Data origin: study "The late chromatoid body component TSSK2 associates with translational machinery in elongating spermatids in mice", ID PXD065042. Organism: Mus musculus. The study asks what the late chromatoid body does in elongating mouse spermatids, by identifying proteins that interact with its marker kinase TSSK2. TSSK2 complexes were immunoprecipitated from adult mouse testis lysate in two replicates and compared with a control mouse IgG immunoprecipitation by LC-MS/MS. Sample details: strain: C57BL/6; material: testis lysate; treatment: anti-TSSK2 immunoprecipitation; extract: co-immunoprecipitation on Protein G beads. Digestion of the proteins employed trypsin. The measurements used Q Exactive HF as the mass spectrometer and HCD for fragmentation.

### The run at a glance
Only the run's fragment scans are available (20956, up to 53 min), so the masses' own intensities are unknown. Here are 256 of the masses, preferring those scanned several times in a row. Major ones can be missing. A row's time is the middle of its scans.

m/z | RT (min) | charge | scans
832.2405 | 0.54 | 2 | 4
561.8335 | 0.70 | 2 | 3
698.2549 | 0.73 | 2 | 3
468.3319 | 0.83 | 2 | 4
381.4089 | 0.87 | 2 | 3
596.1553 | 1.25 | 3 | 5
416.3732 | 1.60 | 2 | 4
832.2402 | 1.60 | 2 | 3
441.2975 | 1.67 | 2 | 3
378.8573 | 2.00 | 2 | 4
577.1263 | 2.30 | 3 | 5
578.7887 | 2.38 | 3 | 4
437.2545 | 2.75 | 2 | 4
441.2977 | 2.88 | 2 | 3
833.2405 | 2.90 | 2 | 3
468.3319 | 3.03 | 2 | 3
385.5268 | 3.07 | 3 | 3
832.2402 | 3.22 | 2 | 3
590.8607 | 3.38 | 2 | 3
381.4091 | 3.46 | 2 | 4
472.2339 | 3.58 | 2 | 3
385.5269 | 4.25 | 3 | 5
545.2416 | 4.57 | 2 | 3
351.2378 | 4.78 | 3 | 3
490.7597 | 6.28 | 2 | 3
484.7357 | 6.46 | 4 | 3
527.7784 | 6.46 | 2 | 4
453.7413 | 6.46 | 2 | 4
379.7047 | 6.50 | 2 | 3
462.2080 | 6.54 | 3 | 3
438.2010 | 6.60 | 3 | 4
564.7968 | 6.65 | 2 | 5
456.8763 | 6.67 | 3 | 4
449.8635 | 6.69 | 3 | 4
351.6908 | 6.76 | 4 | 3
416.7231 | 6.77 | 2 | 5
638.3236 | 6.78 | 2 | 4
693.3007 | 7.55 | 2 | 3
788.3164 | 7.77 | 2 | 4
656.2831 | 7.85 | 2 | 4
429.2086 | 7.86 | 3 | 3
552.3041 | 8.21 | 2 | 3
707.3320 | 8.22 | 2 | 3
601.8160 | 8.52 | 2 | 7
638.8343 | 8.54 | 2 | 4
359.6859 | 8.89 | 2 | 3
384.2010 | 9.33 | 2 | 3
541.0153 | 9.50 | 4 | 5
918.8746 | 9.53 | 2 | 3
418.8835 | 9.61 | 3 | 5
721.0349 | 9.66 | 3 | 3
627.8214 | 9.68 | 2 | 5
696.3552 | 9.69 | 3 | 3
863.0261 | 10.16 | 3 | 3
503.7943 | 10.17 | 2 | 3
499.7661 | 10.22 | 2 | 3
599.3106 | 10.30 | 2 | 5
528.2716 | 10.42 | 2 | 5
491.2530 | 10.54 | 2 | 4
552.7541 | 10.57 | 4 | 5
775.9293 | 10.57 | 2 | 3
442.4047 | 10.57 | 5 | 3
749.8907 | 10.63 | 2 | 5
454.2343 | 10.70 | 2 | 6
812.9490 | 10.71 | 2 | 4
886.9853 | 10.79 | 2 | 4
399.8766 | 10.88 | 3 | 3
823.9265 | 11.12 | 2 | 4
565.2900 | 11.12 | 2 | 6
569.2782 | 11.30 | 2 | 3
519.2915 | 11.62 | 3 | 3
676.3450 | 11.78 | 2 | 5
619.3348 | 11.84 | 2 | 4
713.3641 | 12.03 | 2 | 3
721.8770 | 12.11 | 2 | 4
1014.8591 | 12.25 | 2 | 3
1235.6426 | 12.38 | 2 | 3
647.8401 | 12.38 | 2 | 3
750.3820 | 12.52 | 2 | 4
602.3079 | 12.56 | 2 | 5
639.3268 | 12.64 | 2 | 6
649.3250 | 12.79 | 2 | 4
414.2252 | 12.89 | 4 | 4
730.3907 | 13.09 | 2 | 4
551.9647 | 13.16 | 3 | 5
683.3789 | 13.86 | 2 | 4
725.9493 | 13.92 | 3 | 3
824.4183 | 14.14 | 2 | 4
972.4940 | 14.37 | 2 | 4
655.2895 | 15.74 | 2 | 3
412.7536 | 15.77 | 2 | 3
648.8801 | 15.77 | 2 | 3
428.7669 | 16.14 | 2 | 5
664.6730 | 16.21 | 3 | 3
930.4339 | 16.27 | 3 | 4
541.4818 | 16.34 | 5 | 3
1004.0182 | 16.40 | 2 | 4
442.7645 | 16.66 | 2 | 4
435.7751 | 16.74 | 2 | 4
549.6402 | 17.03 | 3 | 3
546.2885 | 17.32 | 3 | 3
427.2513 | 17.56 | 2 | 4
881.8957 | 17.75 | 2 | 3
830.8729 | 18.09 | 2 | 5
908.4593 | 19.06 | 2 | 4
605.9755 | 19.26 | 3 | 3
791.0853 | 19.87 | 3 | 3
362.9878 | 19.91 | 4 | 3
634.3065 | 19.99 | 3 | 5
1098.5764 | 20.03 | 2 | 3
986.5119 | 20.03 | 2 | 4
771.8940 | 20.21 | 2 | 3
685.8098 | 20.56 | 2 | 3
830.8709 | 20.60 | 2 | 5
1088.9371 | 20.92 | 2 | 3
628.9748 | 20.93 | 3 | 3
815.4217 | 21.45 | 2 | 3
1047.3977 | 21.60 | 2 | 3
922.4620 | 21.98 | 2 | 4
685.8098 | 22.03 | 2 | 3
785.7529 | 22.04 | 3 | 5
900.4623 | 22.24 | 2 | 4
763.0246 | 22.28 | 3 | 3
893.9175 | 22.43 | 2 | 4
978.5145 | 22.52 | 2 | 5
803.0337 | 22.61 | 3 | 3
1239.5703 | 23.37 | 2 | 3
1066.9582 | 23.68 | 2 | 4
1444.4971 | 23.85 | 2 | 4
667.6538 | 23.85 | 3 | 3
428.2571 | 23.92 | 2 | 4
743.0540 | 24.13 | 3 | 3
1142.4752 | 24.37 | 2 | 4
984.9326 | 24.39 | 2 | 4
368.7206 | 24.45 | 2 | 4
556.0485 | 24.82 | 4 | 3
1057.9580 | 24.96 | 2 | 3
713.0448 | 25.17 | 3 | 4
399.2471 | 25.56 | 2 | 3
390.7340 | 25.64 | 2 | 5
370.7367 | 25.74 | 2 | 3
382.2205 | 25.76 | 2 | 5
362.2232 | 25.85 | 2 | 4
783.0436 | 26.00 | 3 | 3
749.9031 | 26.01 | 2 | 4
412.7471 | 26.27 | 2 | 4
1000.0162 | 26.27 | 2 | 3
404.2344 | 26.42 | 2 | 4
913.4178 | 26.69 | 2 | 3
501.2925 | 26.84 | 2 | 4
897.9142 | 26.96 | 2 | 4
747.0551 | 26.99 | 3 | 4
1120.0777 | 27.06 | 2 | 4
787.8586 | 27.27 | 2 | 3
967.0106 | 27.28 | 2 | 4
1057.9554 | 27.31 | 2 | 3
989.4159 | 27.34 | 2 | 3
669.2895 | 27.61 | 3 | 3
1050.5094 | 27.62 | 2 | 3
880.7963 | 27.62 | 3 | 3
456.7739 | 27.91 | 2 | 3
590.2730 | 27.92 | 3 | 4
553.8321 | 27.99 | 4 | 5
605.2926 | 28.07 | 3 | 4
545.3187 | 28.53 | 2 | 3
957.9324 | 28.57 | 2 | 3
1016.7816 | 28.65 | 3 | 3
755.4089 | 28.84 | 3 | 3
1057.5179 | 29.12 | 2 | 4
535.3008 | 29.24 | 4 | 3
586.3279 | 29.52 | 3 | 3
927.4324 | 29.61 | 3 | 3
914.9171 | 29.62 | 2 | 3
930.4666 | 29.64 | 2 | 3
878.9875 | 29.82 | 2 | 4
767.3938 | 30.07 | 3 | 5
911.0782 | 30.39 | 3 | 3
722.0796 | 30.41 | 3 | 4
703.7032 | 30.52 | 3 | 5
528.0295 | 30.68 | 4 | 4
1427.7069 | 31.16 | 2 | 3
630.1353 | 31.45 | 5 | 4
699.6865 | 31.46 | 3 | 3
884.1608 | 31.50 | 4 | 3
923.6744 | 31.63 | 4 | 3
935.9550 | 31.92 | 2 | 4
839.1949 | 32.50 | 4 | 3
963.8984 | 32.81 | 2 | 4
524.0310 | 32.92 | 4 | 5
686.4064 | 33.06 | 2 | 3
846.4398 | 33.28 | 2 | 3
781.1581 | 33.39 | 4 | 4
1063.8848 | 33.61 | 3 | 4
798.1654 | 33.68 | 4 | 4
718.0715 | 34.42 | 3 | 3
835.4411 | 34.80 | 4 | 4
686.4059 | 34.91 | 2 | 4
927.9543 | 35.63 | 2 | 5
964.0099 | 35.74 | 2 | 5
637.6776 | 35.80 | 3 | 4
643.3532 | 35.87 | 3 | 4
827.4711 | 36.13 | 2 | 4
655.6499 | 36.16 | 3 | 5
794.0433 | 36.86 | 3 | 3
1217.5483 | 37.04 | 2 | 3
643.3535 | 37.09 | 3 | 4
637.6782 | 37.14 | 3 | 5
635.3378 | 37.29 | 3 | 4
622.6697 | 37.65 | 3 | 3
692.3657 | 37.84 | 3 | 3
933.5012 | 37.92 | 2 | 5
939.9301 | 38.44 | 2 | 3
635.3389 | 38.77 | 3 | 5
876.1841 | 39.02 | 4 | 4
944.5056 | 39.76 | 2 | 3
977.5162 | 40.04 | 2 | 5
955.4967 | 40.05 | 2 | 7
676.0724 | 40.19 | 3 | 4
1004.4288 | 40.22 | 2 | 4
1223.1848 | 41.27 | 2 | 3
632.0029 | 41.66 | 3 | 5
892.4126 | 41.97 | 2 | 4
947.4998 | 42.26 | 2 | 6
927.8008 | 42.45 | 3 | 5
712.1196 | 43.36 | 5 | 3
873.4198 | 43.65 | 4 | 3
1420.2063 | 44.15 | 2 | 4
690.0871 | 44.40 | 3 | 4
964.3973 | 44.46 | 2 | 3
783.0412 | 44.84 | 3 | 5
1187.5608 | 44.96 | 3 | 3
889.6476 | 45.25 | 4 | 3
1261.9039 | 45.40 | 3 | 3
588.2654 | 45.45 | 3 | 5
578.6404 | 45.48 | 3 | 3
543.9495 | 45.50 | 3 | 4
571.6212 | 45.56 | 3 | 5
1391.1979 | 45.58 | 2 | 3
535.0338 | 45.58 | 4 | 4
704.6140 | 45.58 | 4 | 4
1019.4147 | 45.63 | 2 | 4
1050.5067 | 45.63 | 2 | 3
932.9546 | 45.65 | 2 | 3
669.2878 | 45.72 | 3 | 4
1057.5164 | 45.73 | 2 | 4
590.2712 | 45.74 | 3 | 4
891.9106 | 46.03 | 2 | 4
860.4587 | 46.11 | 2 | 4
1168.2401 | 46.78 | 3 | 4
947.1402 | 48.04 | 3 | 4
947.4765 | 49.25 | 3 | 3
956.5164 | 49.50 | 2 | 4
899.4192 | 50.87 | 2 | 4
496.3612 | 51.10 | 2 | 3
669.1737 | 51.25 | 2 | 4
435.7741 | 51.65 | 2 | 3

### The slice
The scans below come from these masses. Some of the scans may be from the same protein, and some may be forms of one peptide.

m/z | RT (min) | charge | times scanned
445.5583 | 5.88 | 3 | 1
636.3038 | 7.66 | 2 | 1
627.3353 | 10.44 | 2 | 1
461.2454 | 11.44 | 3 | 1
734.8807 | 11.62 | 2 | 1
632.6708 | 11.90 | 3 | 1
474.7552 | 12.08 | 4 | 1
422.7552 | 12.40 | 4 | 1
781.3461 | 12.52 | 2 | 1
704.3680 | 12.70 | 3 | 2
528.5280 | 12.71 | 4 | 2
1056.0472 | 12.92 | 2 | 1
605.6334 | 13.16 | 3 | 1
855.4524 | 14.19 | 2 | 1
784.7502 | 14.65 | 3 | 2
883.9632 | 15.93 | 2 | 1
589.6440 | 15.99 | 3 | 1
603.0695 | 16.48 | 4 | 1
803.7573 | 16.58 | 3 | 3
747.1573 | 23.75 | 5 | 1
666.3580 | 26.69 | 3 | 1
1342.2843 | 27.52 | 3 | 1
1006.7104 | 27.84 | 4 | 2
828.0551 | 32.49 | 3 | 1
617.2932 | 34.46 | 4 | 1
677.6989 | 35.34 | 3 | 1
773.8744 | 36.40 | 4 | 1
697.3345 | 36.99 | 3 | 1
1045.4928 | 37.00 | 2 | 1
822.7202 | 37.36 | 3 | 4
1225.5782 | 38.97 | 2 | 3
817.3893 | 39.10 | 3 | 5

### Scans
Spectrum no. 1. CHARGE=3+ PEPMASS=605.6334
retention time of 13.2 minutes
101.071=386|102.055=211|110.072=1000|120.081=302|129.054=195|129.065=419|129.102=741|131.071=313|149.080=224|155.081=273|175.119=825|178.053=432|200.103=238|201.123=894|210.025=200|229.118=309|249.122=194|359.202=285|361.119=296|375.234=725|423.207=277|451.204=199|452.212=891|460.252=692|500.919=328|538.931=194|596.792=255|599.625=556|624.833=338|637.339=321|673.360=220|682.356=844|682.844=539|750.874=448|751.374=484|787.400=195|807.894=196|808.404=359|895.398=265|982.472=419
Leading candidate: GAANHDLTDTTRADLSR with an M+1 precursor (secure, 99%)
Interpreted peaks:
101.071 a(2)
110.072 Imm-H
129.065 b(2)
175.119 y(1)
200.103 b(3)
201.123 int(LS)
229.118 int(DL)
359.202 y(6)^2
375.234 y(3)
423.207 a(5)
451.204 b(5)
460.252 y(8)^2
538.931 y(14)^3
599.625 prec-NH3^3
624.833 y(11)^2
750.874 y(13)^2
751.374 y(13)^2 isotope
807.894 y(14)^2
895.398 b(9)

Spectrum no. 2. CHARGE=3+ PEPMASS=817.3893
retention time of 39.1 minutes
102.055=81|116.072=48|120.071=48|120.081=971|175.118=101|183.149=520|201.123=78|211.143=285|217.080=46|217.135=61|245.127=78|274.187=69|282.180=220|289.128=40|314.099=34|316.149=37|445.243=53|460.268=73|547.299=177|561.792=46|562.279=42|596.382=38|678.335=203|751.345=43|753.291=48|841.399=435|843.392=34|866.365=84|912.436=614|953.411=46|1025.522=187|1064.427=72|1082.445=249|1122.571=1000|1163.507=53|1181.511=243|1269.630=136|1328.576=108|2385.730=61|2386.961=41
Leading candidate: LSC(+57.02)KDFDSEVFPIAYMSWVR (secure, 99%)
Interpreted peaks:
102.055 Imm-E
120.081 Imm-F
175.118 y(1)
183.149 int(PI-CO)
201.123 b(2)
211.143 int(PI)
217.080 int(SE)
245.127 b(4)^2
274.187 y(2)
282.180 int(PIA)
316.149 int(SEV)
445.243 int(PIAY)
460.268 y(3)
547.299 y(4)
561.792 y(9)^2
678.335 y(5)
751.345 b(6)
841.399 y(6)
866.365 b(7)
912.436 y(7)
953.411 b(8)
1025.522 y(8)
1064.427 b(9)-H2O
1082.445 b(9)
1122.571 y(9)
1163.507 b(10)-H2O
1181.511 b(10)
1269.630 y(10)
1328.576 b(11)

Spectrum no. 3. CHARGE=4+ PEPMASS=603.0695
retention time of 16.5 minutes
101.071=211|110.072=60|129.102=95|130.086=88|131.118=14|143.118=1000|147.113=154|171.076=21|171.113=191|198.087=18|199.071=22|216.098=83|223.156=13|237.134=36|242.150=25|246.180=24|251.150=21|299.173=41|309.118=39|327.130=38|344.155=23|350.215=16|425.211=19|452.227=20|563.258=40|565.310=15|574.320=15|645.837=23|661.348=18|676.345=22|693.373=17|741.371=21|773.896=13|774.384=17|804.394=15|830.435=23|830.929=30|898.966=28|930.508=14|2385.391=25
Leading candidate: GIQSQVHLQQSGSELRSPGSSVK (probable, 90%)
Interpreted peaks:
101.071 Imm-Q
110.072 Imm-H
129.102 y(1)-H2O
130.086 y(1)-NH3
143.118 a(2)
147.113 y(1)
171.113 b(2)
198.087 int(QS-H2O)
216.098 int(QS)
223.156 int(HL-CO)
237.134 int(VH)
242.150 int(IQ)
246.180 y(2)
251.150 int(HL)
299.173 b(3)
344.155 int(QSQ)
452.227 int(SQVH)
574.320 y(6)
645.837 y(13)^2
661.348 y(7)
773.896 y(15)^2
830.435 y(16)^2
830.929 y(16)^2 isotope
898.966 y(17)^2

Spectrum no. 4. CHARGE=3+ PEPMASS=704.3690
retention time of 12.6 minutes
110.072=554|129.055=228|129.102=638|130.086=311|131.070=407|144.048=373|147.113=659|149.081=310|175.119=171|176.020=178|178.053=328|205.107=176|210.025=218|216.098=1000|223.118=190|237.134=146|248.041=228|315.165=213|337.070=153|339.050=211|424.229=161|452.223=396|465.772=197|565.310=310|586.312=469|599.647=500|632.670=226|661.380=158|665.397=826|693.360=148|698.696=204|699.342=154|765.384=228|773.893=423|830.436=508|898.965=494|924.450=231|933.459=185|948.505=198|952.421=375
Against scan 3, the neutral mass is about 298.16 Da lighter. The peaks in common include scan 3's y(1), y(15)^2, y(16)^2 and y(17)^2.
Leading candidate: SQVHLQQSGSELRSPGSSVK (probable, 90%)
Interpreted peaks:
110.072 Imm-H
129.102 y(1)-H2O
130.086 y(1)-NH3
147.113 y(1)
216.098 b(2)
237.134 int(VH)
315.165 b(3)
424.229 a(4)
452.223 b(4)
465.772 y(9)^2
565.310 b(5)
599.647 y(17)^3
632.670 y(18)^3
693.360 b(6)
698.696 prec-NH3^3
765.384 y(15)-NH3^2
773.893 y(15)^2
830.436 y(16)^2
898.965 y(17)^2
924.450 b(18)-H2O^2
933.459 b(18)^2
948.505 y(18)^2

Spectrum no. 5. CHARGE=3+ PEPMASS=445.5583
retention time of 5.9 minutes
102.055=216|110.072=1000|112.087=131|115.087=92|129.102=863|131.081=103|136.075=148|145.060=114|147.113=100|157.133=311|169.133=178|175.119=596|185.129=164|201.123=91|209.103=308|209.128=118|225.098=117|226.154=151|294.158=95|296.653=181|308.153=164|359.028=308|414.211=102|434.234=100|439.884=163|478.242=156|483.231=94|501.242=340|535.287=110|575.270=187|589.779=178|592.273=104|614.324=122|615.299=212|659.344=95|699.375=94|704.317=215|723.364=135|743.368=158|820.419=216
Leading candidate: REQSIEC(+57.02)TRR (secure, 99%)
Interpreted peaks:
102.055 Imm-E
112.087 Imm-R-NH3
175.119 y(1)
296.653 y(4)^2
414.211 b(3)
439.884 prec-NH3^3
483.231 b(4)-H2O
501.242 b(4)
575.270 y(4)-NH3
589.779 y(9)^2
614.324 b(5)
704.317 y(5)-NH3
743.368 b(6)

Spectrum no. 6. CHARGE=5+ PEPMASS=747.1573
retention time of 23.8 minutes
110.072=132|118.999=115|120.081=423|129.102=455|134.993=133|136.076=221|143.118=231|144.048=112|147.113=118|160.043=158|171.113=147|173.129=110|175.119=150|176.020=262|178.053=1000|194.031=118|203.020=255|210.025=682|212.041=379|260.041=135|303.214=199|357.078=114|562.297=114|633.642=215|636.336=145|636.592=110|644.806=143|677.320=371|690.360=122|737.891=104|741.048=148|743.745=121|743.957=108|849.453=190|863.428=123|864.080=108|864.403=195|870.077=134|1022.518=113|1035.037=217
Leading candidate: RPLGFGSC(+57.02)HEELYSGRPYGALDSGFNSVDSGDKR with an M+1 precursor (uncertain, 55%)
Interpreted peaks:
110.072 Imm-H
120.081 Imm-F
136.076 Imm-Y
175.119 y(1)
303.214 y(2)
562.297 y(5)
677.320 y(6)
863.428 y(8)
864.080 y(24)^3

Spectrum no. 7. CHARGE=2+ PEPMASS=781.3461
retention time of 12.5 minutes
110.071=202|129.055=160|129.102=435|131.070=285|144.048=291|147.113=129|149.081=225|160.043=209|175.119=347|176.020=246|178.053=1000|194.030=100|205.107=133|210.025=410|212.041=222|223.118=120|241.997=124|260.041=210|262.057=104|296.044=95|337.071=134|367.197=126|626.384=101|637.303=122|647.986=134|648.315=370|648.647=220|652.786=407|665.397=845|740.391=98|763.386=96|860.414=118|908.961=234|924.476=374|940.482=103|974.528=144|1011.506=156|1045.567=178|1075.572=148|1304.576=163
Leading candidate: not identified

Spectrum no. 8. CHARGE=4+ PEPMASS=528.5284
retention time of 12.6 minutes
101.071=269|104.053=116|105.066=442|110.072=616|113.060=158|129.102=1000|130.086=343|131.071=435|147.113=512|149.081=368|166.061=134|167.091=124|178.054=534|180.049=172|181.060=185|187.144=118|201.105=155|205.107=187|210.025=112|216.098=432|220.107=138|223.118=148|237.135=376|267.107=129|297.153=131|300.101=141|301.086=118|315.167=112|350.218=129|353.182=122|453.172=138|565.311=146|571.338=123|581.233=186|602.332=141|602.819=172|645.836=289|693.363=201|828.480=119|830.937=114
The same neutral mass as scan 4, at another charge and at about the same time. The peaks in common include scan 4's b(2), b(3), b(5), b(6) and y(1).
Leading candidate: SQVHLQQSGSELRSPGSSVK (probable, 90%)
Interpreted peaks:
101.071 Imm-Q
110.072 Imm-H
129.102 y(1)-H2O
130.086 y(1)-NH3
147.113 y(1)
216.098 b(2)
297.153 b(3)-H2O
315.167 b(3)
350.218 int(VHL)
565.311 b(5)
645.836 y(13)^2
693.363 b(6)

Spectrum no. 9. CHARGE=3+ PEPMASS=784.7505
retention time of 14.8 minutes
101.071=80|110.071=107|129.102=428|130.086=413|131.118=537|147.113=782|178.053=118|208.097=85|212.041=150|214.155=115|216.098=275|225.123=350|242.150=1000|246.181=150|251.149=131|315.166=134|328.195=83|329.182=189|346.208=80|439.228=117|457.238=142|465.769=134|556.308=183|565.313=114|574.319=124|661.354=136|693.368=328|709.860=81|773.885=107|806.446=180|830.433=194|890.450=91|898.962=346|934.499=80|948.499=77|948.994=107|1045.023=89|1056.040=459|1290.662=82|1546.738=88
Against scan 3, the neutral mass is about 57.02 Da lighter. The peaks in common include scan 3's y(1), y(2), y(6), y(7), y(15)^2, y(16)^2 and y(17)^2. Shifted by that mass: that scan's b(3) to 242.150 (b(2) here).
Leading candidate: IQSQVHLQQSGSELRSPGSSVK (secure, 99%)
Interpreted peaks:
101.071 Imm-Q
110.071 Imm-H
129.102 y(1)-H2O
130.086 y(1)-NH3
147.113 y(1)
214.155 a(2)
216.098 int(QS)
225.123 b(2)-NH3
242.150 b(2)
246.181 y(2)
251.149 int(HL)
315.166 int(SQV)
329.182 b(3)
439.228 b(4)-H2O
457.238 b(4)
465.769 y(9)^2
556.308 b(5)
574.319 y(6)
661.354 y(7)
693.368 b(6)
709.860 y(14)^2
773.885 y(15)^2
806.446 b(7)
830.433 y(16)^2
890.450 y(17)-NH3^2
898.962 y(17)^2
934.499 b(8)
948.499 y(18)^2
948.994 y(18)^2 isotope
1045.023 b(20)-H2O^2
1056.040 y(20)^2
1290.662 y(13)

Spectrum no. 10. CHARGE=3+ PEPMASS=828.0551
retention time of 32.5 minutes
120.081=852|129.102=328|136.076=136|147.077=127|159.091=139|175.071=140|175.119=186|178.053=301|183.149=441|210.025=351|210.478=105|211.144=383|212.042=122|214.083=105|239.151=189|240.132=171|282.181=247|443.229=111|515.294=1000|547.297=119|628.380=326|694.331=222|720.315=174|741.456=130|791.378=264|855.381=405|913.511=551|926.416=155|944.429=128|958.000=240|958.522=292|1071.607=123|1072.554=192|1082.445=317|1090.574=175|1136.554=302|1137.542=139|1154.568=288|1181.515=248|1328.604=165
Leading candidate: LSC(+57.02)KDFDSEVFPIAYM(+31.99)SWVR (uncertain, 40%)
Interpreted peaks:
120.081 Imm-F
136.076 Imm-Y
159.091 Imm-W
175.119 y(1)
282.181 int(PIA)
547.297 y(4)
855.381 y(6)-H2O
926.416 y(7)-H2O
944.429 y(7)
1082.445 b(9)
1136.554 y(9)-H2O
1137.542 y(9)-NH3
1154.568 y(9)
1181.515 b(10)

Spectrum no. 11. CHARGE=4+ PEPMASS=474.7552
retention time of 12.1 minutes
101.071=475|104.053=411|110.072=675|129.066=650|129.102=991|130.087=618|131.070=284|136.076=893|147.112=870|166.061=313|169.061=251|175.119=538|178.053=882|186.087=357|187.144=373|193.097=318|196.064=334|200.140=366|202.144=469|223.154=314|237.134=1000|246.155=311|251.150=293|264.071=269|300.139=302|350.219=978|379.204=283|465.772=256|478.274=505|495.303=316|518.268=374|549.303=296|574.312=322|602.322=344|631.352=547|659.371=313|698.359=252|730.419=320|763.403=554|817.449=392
Compared with scan 8, this peptide measures about 215.09 Da lighter. Shared peaks include scan 8's y(1). Shifted by that mass: scan 8's b(5) to 350.219 (b(3) here), b(6) to 478.274 (b(4) here).
Leading candidate: VHLQQSGSELRSPGSSVK (probable, 90%)
Interpreted peaks:
101.071 Imm-Q
110.072 Imm-H
129.102 y(1)-H2O
130.087 y(1)-NH3
147.112 y(1)
237.134 b(2)
350.219 b(3)
465.772 y(9)^2
478.274 b(4)
574.312 y(6)
602.322 y(12)^2
817.449 y(8)

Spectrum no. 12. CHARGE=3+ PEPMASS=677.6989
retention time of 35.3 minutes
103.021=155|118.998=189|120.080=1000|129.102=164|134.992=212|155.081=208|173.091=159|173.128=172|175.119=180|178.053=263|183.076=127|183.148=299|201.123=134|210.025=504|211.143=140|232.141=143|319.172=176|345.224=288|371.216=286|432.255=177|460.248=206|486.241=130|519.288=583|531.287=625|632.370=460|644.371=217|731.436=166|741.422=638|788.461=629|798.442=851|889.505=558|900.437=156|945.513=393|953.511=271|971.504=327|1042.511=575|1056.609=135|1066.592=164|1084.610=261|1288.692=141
Leading candidate: SVDRALEEAAVTGVLSLSGR with an M+1 precursor (secure, 99%)
Interpreted peaks:
175.119 y(1)
232.141 y(2)
319.172 y(3)
432.255 y(4)
486.241 b(9)^2
519.288 y(5)
632.370 y(6)
731.436 y(7)
788.461 y(8)
889.505 y(9)
900.437 b(8)
1042.511 b(10)

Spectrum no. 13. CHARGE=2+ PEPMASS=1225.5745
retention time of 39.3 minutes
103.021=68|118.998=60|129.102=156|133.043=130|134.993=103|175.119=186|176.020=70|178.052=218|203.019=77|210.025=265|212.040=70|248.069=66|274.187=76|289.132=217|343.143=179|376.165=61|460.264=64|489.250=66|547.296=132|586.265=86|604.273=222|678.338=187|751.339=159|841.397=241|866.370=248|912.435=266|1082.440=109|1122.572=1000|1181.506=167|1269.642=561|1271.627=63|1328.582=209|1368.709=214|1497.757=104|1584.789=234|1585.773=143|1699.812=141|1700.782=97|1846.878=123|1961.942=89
The same neutral mass as scan 2, at another charge and at about the same time. The peaks in common include scan 2's y(2), y(3), y(4), y(5), y(6), y(7), y(9) and y(10).
Leading candidate: LSC(+57.02)KDFDSEVFPIAYMSWVR (probable, 90%)
Interpreted peaks:
133.043 Imm-C(cam)
175.119 y(1)
248.069 int(SC(+57.02))
274.187 y(2)
289.132 int(C(+57.02)K)
343.143 b(3)-H2O
376.165 int(SC(+57.02)K)
460.264 y(3)
489.250 b(4)
547.296 y(4)
586.265 b(5)-H2O
604.273 b(5)
678.338 y(5)
751.339 b(6)
841.397 y(6)
866.370 b(7)
912.435 y(7)
1082.440 b(9)
1122.572 y(9)
1181.506 b(10)
1269.642 y(10)
1328.582 b(11)
1368.709 y(11)
1497.757 y(12)
1584.789 y(13)
1699.812 y(14)
1846.878 y(15)

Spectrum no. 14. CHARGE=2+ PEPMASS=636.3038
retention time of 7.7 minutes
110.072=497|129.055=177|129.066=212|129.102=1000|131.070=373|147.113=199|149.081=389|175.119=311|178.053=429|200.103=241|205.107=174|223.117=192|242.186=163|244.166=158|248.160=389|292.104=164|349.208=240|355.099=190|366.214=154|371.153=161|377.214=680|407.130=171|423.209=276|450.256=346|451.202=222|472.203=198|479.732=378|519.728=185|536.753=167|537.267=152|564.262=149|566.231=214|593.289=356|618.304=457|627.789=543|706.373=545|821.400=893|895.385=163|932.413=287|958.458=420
Leading candidate: GAANHDLTDTTR (secure, 99%)
Interpreted peaks:
110.072 Imm-H
129.066 b(2)
175.119 y(1)
200.103 b(3)
377.214 y(3)
423.209 a(5)
451.202 b(5)
479.732 y(8)^2
536.753 y(9)^2
566.231 b(6)
593.289 y(5)
627.789 prec-NH3^2
706.373 y(6)
821.400 y(7)
895.385 b(9)
958.458 y(8)

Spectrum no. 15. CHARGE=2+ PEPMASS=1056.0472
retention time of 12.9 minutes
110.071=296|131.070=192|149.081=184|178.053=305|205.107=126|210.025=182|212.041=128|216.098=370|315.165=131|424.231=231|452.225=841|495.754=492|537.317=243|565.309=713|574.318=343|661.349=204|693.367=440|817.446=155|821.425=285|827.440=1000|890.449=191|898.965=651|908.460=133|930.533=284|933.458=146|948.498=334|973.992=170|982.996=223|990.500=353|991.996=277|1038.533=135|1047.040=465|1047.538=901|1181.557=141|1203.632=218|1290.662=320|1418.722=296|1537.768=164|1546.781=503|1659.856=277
Same neutral mass as scan 8, at another charge and at about the same time. Shared peaks include scan 8's b(2), b(3), b(5) and b(6).
Leading candidate: SQVHLQQSGSELRSPGSSVK (secure, 99%)
Interpreted peaks:
110.071 Imm-H
216.098 b(2)
315.165 b(3)
424.231 a(4)
452.225 b(4)
537.317 a(5)
565.309 b(5)
574.318 y(6)
661.349 y(7)
693.367 b(6)
817.446 y(8)
821.425 b(7)
890.449 b(8)-H2O
898.965 y(17)^2
908.460 b(8)
930.533 y(9)
933.458 b(18)^2
948.498 y(18)^2
973.992 b(19)-H2O^2
982.996 b(19)^2
1047.040 prec-H2O^2
1047.538 prec-NH3^2
1181.557 b(11)
1203.632 y(12)
1290.662 y(13)
1418.722 y(14)
1537.768 b(14)
1546.781 y(15)
1659.856 y(16)

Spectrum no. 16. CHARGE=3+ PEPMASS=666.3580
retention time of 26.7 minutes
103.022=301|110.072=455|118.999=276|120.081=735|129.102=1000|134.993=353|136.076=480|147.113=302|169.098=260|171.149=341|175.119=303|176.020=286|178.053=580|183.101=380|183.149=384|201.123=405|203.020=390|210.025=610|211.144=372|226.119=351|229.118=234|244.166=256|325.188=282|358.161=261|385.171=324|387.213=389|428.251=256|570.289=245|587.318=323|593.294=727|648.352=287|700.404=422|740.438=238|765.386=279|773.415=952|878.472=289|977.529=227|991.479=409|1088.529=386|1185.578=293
Leading candidate: ASPLLLSSAPATDPTDAITR (uncertain, 60%)
Interpreted peaks:
175.119 y(1)
387.213 y(7)^2
570.289 y(11)-H2O^2
773.415 y(7)

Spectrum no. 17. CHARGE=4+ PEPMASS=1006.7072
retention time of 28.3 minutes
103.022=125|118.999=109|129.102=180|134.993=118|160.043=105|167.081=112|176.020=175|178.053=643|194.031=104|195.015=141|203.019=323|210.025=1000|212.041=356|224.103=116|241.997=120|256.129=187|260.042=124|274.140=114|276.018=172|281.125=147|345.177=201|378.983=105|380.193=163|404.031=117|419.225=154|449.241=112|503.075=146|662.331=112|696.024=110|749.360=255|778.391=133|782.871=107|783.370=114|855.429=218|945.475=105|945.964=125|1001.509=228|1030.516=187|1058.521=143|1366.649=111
Leading candidate: SSVAVTN(+0.98)GGVEHDLDQIDYIDSC(+57.02)TTEEEENDVKQPK with an M+1 precursor (outside chance, 30%); else SSVAVTNGGVEHDLDQIDYIDSC(+57.02)TTEEEENDVKQPK with an M+2 precursor (outside chance, 10%); else SSVAVTNGGVEHDLDQIDYIDSC(+57.02)TTEEEEN(+0.98)DVKQPK with an M+1 precursor (outside chance, 10%)
Interpreted peaks, taking the likeliest candidate:
129.102 y(1)-H2O
256.129 b(3)-H2O
274.140 b(3)
345.177 b(4)
855.429 b(10)-H2O

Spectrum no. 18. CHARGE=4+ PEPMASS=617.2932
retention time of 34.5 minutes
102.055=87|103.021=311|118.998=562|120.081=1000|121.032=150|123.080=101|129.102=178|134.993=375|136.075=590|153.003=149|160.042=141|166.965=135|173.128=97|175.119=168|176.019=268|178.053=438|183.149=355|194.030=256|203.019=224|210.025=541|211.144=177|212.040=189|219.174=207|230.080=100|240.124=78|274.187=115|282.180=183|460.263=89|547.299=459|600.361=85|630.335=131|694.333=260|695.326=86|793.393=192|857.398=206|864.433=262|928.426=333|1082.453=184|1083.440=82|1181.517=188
Against scan 2, this peptide measures about 16.00 Da heavier. Shared peaks include that scan's b(9), b(10), y(1), y(2), y(3) and y(4). Shifted by that mass: that scan's y(5) to 694.333, y(6) to 857.398, y(7) to 928.426.
Leading candidate: LSC(+57.02)KDFDSEVFPIAYM(+15.99)SWVR (probable, 90%)
Interpreted peaks:
102.055 Imm-E
120.081 Imm-F
136.075 Imm-Y
173.128 a(2)
175.119 y(1)
274.187 y(2)
282.180 int(PIA)
460.263 y(3)
547.299 y(4)
630.335 y(5)-CH4SO
694.333 y(5)
857.398 y(6)
864.433 y(7)-CH4SO
928.426 y(7)
1082.453 b(9)
1181.517 b(10)

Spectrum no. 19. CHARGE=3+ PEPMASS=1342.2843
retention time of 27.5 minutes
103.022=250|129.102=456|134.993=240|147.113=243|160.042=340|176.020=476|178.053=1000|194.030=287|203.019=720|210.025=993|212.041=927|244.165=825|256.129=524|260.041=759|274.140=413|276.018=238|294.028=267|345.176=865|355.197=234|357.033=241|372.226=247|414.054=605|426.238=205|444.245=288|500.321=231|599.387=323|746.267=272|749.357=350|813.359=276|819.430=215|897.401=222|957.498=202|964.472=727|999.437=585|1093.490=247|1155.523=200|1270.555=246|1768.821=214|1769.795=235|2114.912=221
Leading candidate: SSVAVTNGGVEHDLDQIDYIDSC(+57.02)TTEEEENDVKQPK with an M+3 precursor (favoured, 70%); else SSVAVTN(+0.98)GGVEHDLDQIDYIDSC(+57.02)TTEEEENDVKQPK with an M+2 precursor (outside chance, 20%)
Interpreted peaks, taking the likeliest candidate:
129.102 y(1)-H2O
147.113 y(1)
244.165 y(2)
256.129 b(3)-H2O
274.140 b(3)
345.176 b(4)
355.197 y(3)-NH3
372.226 y(3)
426.238 b(5)-H2O
444.245 b(5)
500.321 y(4)
599.387 y(5)
897.401 y(15)^2
957.498 y(8)

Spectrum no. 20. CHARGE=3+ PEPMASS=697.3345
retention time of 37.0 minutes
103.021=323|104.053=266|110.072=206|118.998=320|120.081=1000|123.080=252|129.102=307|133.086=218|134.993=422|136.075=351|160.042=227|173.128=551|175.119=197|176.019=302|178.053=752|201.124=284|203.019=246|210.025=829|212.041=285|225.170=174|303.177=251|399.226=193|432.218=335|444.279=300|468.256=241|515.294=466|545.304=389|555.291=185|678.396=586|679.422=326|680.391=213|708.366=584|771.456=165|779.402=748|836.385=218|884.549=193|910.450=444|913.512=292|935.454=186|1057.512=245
Leading candidate: SLDTNSLSSQFMAYIEQR (secure, 99%)
Interpreted peaks:
104.053 Imm-M
120.081 Imm-F
136.075 Imm-Y
173.128 a(2)
175.119 y(1)
201.124 b(2)
303.177 y(2)
432.218 y(3)
545.304 y(4)
708.366 y(5)
779.402 y(6)
910.450 y(7)
1057.512 y(8)

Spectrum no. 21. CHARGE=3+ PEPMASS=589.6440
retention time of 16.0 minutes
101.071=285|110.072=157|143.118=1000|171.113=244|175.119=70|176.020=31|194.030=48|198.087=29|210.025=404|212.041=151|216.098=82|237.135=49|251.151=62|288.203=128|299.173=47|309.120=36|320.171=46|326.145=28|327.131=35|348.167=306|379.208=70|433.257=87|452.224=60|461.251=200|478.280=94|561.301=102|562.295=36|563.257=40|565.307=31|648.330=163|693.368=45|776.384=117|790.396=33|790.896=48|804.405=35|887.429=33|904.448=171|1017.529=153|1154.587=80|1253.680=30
Leading candidate: GIQSQVHLQQSGSELR (secure, 99%)
Interpreted peaks:
101.071 Imm-Q
110.072 Imm-H
143.118 a(2)
171.113 b(2)
175.119 y(1)
198.087 int(QS-H2O)
216.098 int(QS)
237.135 int(VH)
251.151 int(HL)
288.203 y(2)
299.173 b(3)
379.208 int(HLQ)
452.224 int(SQVH)
478.280 int(QVHL)
561.301 y(5)
648.330 y(6)
776.384 y(7)
790.396 y(14)-NH3^2
790.896 y(14)-NH3^2 isotope
887.429 y(8)-NH3
904.448 y(8)
1017.529 y(9)
1154.587 y(10)

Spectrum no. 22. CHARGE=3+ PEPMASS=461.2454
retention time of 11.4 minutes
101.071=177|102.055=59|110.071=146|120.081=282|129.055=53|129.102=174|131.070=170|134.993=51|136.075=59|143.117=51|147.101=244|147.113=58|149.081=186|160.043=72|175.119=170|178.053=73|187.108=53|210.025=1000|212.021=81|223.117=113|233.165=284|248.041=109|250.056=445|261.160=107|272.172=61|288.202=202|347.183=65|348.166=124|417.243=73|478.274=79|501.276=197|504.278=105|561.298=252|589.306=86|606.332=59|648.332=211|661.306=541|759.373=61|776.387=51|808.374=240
Relative to scan 21, this peptide measures about 385.20 Da lighter. Shared peaks include that scan's y(1), y(2), y(5), y(6) and y(7).
Leading candidate: QVHLQQSGSELR (secure, 99%)
Interpreted peaks:
101.071 a(1)
102.055 Imm-E
110.071 Imm-H
175.119 y(1)
288.202 y(2)
347.183 b(3)-H2O
348.166 b(3)-NH3
417.243 y(3)
478.274 b(4)
504.278 y(4)
561.298 y(5)
589.306 b(5)-NH3
606.332 b(5)
648.332 y(6)
759.373 y(7)-NH3
776.387 y(7)

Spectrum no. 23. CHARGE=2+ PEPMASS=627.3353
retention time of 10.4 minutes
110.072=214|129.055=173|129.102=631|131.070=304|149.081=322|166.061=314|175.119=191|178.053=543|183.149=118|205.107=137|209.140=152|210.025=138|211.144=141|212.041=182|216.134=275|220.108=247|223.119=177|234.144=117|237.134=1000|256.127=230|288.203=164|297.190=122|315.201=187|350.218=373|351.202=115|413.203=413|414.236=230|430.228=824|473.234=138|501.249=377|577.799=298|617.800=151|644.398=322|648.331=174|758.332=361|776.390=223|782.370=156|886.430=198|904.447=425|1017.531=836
Relative to scan 22, this peptide measures about 128.06 Da lighter. Recurring here: that scan's y(1), y(2), y(6) and y(7). Moved by the same mass: scan 22's b(4) to 350.218 (b(3) here).
Leading candidate: VHLQQSGSELR (secure, 99%)
Interpreted peaks:
110.072 Imm-H
175.119 y(1)
209.140 a(2)
237.134 b(2)
288.203 y(2)
350.218 b(3)
577.799 y(10)^2
648.331 y(6)
776.390 y(7)
886.430 y(8)-H2O
904.447 y(8)
1017.531 y(9)

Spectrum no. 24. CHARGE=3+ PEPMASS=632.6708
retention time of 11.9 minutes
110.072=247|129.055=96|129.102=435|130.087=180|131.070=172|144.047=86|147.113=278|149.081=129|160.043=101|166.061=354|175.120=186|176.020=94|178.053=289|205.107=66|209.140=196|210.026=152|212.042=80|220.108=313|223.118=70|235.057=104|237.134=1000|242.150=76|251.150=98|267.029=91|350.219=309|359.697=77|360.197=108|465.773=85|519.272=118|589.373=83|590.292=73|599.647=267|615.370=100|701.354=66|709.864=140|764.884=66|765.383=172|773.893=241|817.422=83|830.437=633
Same neutral mass as scan 11, in a different charge state and at about the same time. The peaks in common include scan 11's b(2), b(3), y(1) and y(9)^2.
Leading candidate: VHLQQSGSELRSPGSSVK (probable, 90%)
Interpreted peaks:
110.072 Imm-H
129.102 y(1)-H2O
130.087 y(1)-NH3
147.113 y(1)
209.140 a(2)
237.134 b(2)
242.150 int(LQ)
251.150 int(HL)
350.219 b(3)
465.773 y(9)^2
599.647 y(17)^3
709.864 y(14)^2
764.884 y(15)-H2O^2
765.383 y(15)-NH3^2
773.893 y(15)^2
830.437 y(16)^2

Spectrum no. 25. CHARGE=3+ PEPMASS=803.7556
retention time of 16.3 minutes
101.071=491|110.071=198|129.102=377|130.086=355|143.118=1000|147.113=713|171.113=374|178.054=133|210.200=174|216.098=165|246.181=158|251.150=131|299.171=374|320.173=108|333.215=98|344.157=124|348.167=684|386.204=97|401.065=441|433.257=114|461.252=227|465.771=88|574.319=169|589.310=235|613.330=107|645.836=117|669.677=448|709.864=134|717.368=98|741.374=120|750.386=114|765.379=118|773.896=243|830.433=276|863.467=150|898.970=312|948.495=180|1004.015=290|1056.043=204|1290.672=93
The same neutral mass as scan 3, in a different charge state and at about the same time. The peaks in common include scan 3's b(3), y(1), y(2), y(6), y(13)^2, y(15)^2, y(16)^2 and y(17)^2.
Leading candidate: GIQSQVHLQQSGSELRSPGSSVK (secure, 99%)
Interpreted peaks:
101.071 Imm-Q
110.071 Imm-H
129.102 y(1)-H2O
130.086 y(1)-NH3
143.118 a(2)
147.113 y(1)
171.113 b(2)
216.098 int(QS)
246.181 y(2)
251.150 int(HL)
299.171 b(3)
333.215 y(3)
344.157 int(QSQ)
386.204 b(4)
465.771 y(9)^2
574.319 y(6)
613.330 b(6)
645.836 y(13)^2
709.864 y(14)^2
750.386 b(7)
765.379 y(15)-NH3^2
773.896 y(15)^2
830.433 y(16)^2
863.467 b(8)
898.970 y(17)^2
948.495 y(18)^2
1004.015 y(19)-NH3^2
1056.043 y(20)^2
1290.672 y(13)

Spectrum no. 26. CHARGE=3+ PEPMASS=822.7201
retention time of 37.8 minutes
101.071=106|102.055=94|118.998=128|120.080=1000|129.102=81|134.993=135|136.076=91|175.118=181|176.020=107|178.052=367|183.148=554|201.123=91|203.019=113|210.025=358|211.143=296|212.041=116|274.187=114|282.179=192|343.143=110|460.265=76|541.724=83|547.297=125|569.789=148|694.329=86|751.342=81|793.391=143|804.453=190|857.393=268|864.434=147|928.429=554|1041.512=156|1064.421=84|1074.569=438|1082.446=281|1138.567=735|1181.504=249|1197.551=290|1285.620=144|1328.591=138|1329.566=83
The same neutral mass as scan 18, at another charge, but 3 min later. The peaks in common include that scan's b(10), y(1), y(2), y(3), y(4), y(5), y(6) and y(7).
Leading candidate: LSC(+57.02)KDFDSEVFPIAYM(+15.99)SWVR (secure, 99%)
Interpreted peaks:
102.055 Imm-E
120.080 Imm-F
136.076 Imm-Y
175.118 y(1)
183.148 int(PI-CO)
201.123 b(2)
211.143 int(PI)
274.187 y(2)
282.179 int(PIA)
343.143 b(3)-H2O
460.265 y(3)
541.724 b(9)^2
547.297 y(4)
569.789 y(9)^2
694.329 y(5)
751.342 b(6)
793.391 y(6)-CH4SO
857.393 y(6)
864.434 y(7)-CH4SO
928.429 y(7)
1041.512 y(8)
1064.421 b(9)-H2O
1074.569 y(9)-CH4SO
1082.446 b(9)
1138.567 y(9)
1181.504 b(10)
1285.620 y(10)
1328.591 b(11)

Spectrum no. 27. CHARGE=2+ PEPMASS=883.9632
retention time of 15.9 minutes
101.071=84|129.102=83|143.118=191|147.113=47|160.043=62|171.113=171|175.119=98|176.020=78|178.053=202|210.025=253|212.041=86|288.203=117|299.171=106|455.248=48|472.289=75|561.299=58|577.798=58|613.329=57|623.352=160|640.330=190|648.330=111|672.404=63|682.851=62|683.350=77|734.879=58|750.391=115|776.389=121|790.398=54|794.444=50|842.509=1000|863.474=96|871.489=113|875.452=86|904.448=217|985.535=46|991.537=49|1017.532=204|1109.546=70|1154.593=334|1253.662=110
Same neutral mass as scan 21, at another charge and at about the same time. Recurring here: that scan's y(1), y(2), y(5), y(6), y(7), y(8), y(9) and y(10).
Leading candidate: GIQSQVHLQQSGSELR (secure, 99%)
Interpreted peaks:
101.071 Imm-Q
143.118 a(2)
171.113 b(2)
175.119 y(1)
288.203 y(2)
299.171 b(3)
561.299 y(5)
577.798 y(10)^2
613.329 b(6)
648.330 y(6)
682.851 y(12)-NH3^2
683.350 y(12)-NH3^2 isotope
734.879 y(13)^2
750.391 b(7)
776.389 y(7)
790.398 y(14)-NH3^2
863.474 b(8)
875.452 prec-NH3^2
904.448 y(8)
991.537 b(9)
1017.532 y(9)
1154.593 y(10)
1253.662 y(11)

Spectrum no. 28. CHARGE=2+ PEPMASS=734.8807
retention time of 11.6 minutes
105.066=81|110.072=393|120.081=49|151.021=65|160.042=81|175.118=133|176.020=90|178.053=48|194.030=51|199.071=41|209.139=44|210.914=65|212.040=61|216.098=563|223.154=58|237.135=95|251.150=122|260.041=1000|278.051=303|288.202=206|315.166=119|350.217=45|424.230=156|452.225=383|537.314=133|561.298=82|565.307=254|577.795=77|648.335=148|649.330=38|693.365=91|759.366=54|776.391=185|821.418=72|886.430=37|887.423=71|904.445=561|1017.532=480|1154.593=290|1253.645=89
Relative to scan 22, the neutral mass is about 87.03 Da heavier. The peaks in common include that scan's y(1), y(2), y(5), y(6) and y(7). Moved by the same mass: that scan's b(4) to 565.307 (b(5) here), b(5) to 693.365 (b(6) here).
Leading candidate: SQVHLQQSGSELR (secure, 99%)
Interpreted peaks:
110.072 Imm-H
175.118 y(1)
199.071 b(2)-NH3
209.139 int(VH-CO)
216.098 b(2)
223.154 int(HL-CO)
237.135 int(VH)
251.150 int(HL)
288.202 y(2)
315.166 b(3)
350.217 int(VHL)
424.230 a(4)
452.225 b(4)
537.314 a(5)
561.298 y(5)
565.307 b(5)
577.795 y(10)^2
648.335 y(6)
693.365 b(6)
759.366 y(7)-NH3
776.391 y(7)
821.418 b(7)
886.430 y(8)-H2O
887.423 y(8)-NH3
904.445 y(8)
1017.532 y(9)
1154.593 y(10)
1253.645 y(11)

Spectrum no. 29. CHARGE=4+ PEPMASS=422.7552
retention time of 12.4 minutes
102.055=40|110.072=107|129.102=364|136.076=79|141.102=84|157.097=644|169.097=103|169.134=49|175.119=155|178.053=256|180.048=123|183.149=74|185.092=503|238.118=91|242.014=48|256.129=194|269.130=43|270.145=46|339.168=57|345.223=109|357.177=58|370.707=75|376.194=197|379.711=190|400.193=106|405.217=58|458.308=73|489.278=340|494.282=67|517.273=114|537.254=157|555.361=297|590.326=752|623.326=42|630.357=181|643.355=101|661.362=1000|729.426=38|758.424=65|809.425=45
Leading candidate: RISHEVSPVKPIAVR (probable, 90%)
Interpreted peaks:
102.055 Imm-E
110.072 Imm-H
175.119 y(1)
345.223 y(3)
405.217 b(7)^2
458.308 y(4)
494.282 b(4)
555.361 y(5)
623.326 b(5)
809.425 b(7)
Probably mixed in: RGADHVLNLDR/3 at m/z 422.56, with b(4) 400.193, y(4) 517.273, b(5) 537.254, y(5) 630.357, y(6) 729.426

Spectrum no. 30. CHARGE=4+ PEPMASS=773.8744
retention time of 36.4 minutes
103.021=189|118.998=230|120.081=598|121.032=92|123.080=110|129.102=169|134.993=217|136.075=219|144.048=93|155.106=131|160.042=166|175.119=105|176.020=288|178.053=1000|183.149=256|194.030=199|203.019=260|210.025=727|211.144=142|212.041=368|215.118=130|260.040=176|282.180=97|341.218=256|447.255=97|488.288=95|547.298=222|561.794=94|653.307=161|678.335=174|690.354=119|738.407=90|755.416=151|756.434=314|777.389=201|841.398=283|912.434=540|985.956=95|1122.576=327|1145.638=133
Compared with scan 2, the neutral mass is about 642.32 Da heavier. The peaks in common include scan 2's y(1), y(4), y(5), y(6), y(7), y(9) and y(9)^2.
Leading candidate: SPGSSVKLSC(+57.02)KDFDSEVFPIAYMSWVR (probable, 90%)
Interpreted peaks:
120.081 Imm-F
136.075 Imm-Y
175.119 y(1)
282.180 int(PIA)
547.298 y(4)
561.794 y(9)^2
678.335 y(5)
738.407 b(8)-H2O
756.434 b(8)
841.398 y(6)
912.434 y(7)
985.956 b(18)^2
1122.576 y(9)

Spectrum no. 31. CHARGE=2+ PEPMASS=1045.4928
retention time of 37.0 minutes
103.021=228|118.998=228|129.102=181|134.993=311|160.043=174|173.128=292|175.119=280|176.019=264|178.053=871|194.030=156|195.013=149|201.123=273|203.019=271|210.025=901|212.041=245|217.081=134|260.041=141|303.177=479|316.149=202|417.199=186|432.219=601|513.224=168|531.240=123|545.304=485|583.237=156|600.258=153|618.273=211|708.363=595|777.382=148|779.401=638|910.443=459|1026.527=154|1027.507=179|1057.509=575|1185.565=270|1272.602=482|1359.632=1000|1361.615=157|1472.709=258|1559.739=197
Same neutral mass as scan 20, in a different charge state and at about the same time. Recurring here: that scan's y(1), y(2), y(3), y(4), y(5), y(6), y(7) and y(8).
Leading candidate: SLDTNSLSSQFMAYIEQR (probable, 90%)
Interpreted peaks:
173.128 a(2)
175.119 y(1)
201.123 b(2)
217.081 int(DT)
303.177 y(2)
316.149 b(3)
417.199 b(4)
432.219 y(3)
513.224 b(5)-H2O
531.240 b(5)
545.304 y(4)
600.258 b(6)-H2O
618.273 b(6)
708.363 y(5)
779.401 y(6)
910.443 y(7)
1057.509 y(8)
1185.565 y(9)
1272.602 y(10)
1359.632 y(11)
1472.709 y(12)
1559.739 y(13)

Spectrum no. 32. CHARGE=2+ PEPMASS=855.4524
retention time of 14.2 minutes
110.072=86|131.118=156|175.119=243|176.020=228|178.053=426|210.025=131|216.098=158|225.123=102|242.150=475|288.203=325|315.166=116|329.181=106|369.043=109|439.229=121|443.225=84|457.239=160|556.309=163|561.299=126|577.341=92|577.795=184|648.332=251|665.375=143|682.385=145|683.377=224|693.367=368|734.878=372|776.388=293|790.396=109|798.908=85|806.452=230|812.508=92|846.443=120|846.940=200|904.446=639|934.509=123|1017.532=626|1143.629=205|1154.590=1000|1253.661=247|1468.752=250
Compared with scan 21, the neutral mass is about 57.02 Da lighter. The peaks in common include scan 21's y(1), y(2), y(5), y(6), y(7), y(8), y(9) and y(10). Moved by the same mass: that scan's b(3) to 242.150 (b(2) here).
Leading candidate: IQSQVHLQQSGSELR (secure, 99%)
Interpreted peaks:
110.072 Imm-H
175.119 y(1)
216.098 int(QS)
225.123 b(2)-NH3
242.150 b(2)
288.203 y(2)
315.166 int(SQV)
329.181 b(3)
439.229 b(4)-H2O
443.225 int(QSQV)
457.239 b(4)
556.309 b(5)
561.299 y(5)
577.795 y(10)^2
648.332 y(6)
665.375 a(6)
693.367 b(6)
734.878 y(13)^2
776.388 y(7)
790.396 y(14)-NH3^2
798.908 y(14)^2
806.452 b(7)
846.443 prec-H2O^2
846.940 prec-NH3^2
904.446 y(8)
934.509 b(8)
1017.532 y(9)
1154.590 y(10)
1253.661 y(11)
1468.752 y(13)

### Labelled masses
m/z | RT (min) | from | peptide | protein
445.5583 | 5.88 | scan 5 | REQSIEC(+57.02)TRR | Lrch3
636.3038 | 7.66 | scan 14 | GAANHDLTDTTR | Lrch3
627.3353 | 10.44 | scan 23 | VHLQQSGSELR | Ighv15-2
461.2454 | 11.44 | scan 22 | QVHLQQSGSELR | Ighv15-2
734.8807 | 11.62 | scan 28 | SQVHLQQSGSELR | Ighv15-2
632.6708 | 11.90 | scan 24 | VHLQQSGSELRSPGSSVK | Ighv15-2
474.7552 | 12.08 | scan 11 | VHLQQSGSELRSPGSSVK | Ighv15-2
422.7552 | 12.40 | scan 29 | RISHEVSPVKPIAVR | Lrch3
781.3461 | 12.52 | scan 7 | no label | -
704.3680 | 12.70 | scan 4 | SQVHLQQSGSELRSPGSSVK | Ighv15-2
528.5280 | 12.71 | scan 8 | SQVHLQQSGSELRSPGSSVK | Ighv15-2
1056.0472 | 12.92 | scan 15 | SQVHLQQSGSELRSPGSSVK | Ighv15-2
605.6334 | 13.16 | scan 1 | GAANHDLTDTTRADLSR with an M+1 precursor | Lrch3
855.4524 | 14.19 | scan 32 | IQSQVHLQQSGSELR | Ighv15-2
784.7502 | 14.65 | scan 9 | IQSQVHLQQSGSELRSPGSSVK | Ighv15-2
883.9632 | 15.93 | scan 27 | GIQSQVHLQQSGSELR | Ighv15-2
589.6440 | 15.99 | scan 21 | GIQSQVHLQQSGSELR | Ighv15-2
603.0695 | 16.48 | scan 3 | GIQSQVHLQQSGSELRSPGSSVK | Ighv15-2
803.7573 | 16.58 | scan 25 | GIQSQVHLQQSGSELRSPGSSVK | Ighv15-2
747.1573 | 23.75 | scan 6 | RPLGFGSC(+57.02)HEELYSGRPYGALDSGFNSVDSGDKR with an M+1 precursor (uncertain) | Lrch3, if the peptide is right
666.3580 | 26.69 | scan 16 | ASPLLLSSAPATDPTDAITR (uncertain) | Lrch3, if the peptide is right
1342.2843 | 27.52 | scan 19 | SSVAVTNGGVEHDLDQIDYIDSC(+57.02)TTEEEENDVKQPK with an M+3 precursor (uncertain) | Lrch3
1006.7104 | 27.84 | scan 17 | SSVAVTN(+0.98)GGVEHDLDQIDYIDSC(+57.02)TTEEEENDVKQPK with an M+1 precursor (only a guess) | Lrch3, if the peptide is right
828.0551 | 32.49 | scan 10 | LSC(+57.02)KDFDSEVFPIAYM(+31.99)SWVR (only a guess) | Ighv15-2, if the peptide is right
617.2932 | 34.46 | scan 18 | LSC(+57.02)KDFDSEVFPIAYM(+15.99)SWVR | Ighv15-2
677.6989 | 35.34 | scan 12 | SVDRALEEAAVTGVLSLSGR with an M+1 precursor | Lrch3
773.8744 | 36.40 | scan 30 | SPGSSVKLSC(+57.02)KDFDSEVFPIAYMSWVR | Ighv15-2
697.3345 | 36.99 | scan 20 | SLDTNSLSSQFMAYIEQR | Lrch3
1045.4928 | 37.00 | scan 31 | SLDTNSLSSQFMAYIEQR | Lrch3
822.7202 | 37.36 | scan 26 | LSC(+57.02)KDFDSEVFPIAYM(+15.99)SWVR | Ighv15-2
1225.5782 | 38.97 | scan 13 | LSC(+57.02)KDFDSEVFPIAYMSWVR | Ighv15-2
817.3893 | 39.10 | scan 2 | LSC(+57.02)KDFDSEVFPIAYMSWVR | Ighv15-2

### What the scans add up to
- Scans 1, 5, 12, 14, 19, 20, 29 and 31: 7 peptides of DISP complex protein LRCH3 (Lrch3, Q8BVU0). These scans cover residues 48-67, 75-91, 359-427 and 472-481 of its 778 residues. Scans 6, 16 and 17 may belong here too.
- Scans 2, 3, 4, 8, 9, 11, 13, 15, 18, 21, 22, 23, 24, 25, 26, 27, 28, 30 and 32: 11 peptides of Immunoglobulin heavy variable V15-2 (Ighv15-2, A0A0A6YX72). These scans cover residues 16-58 of its 118 residues. Scan 10 may belong here too.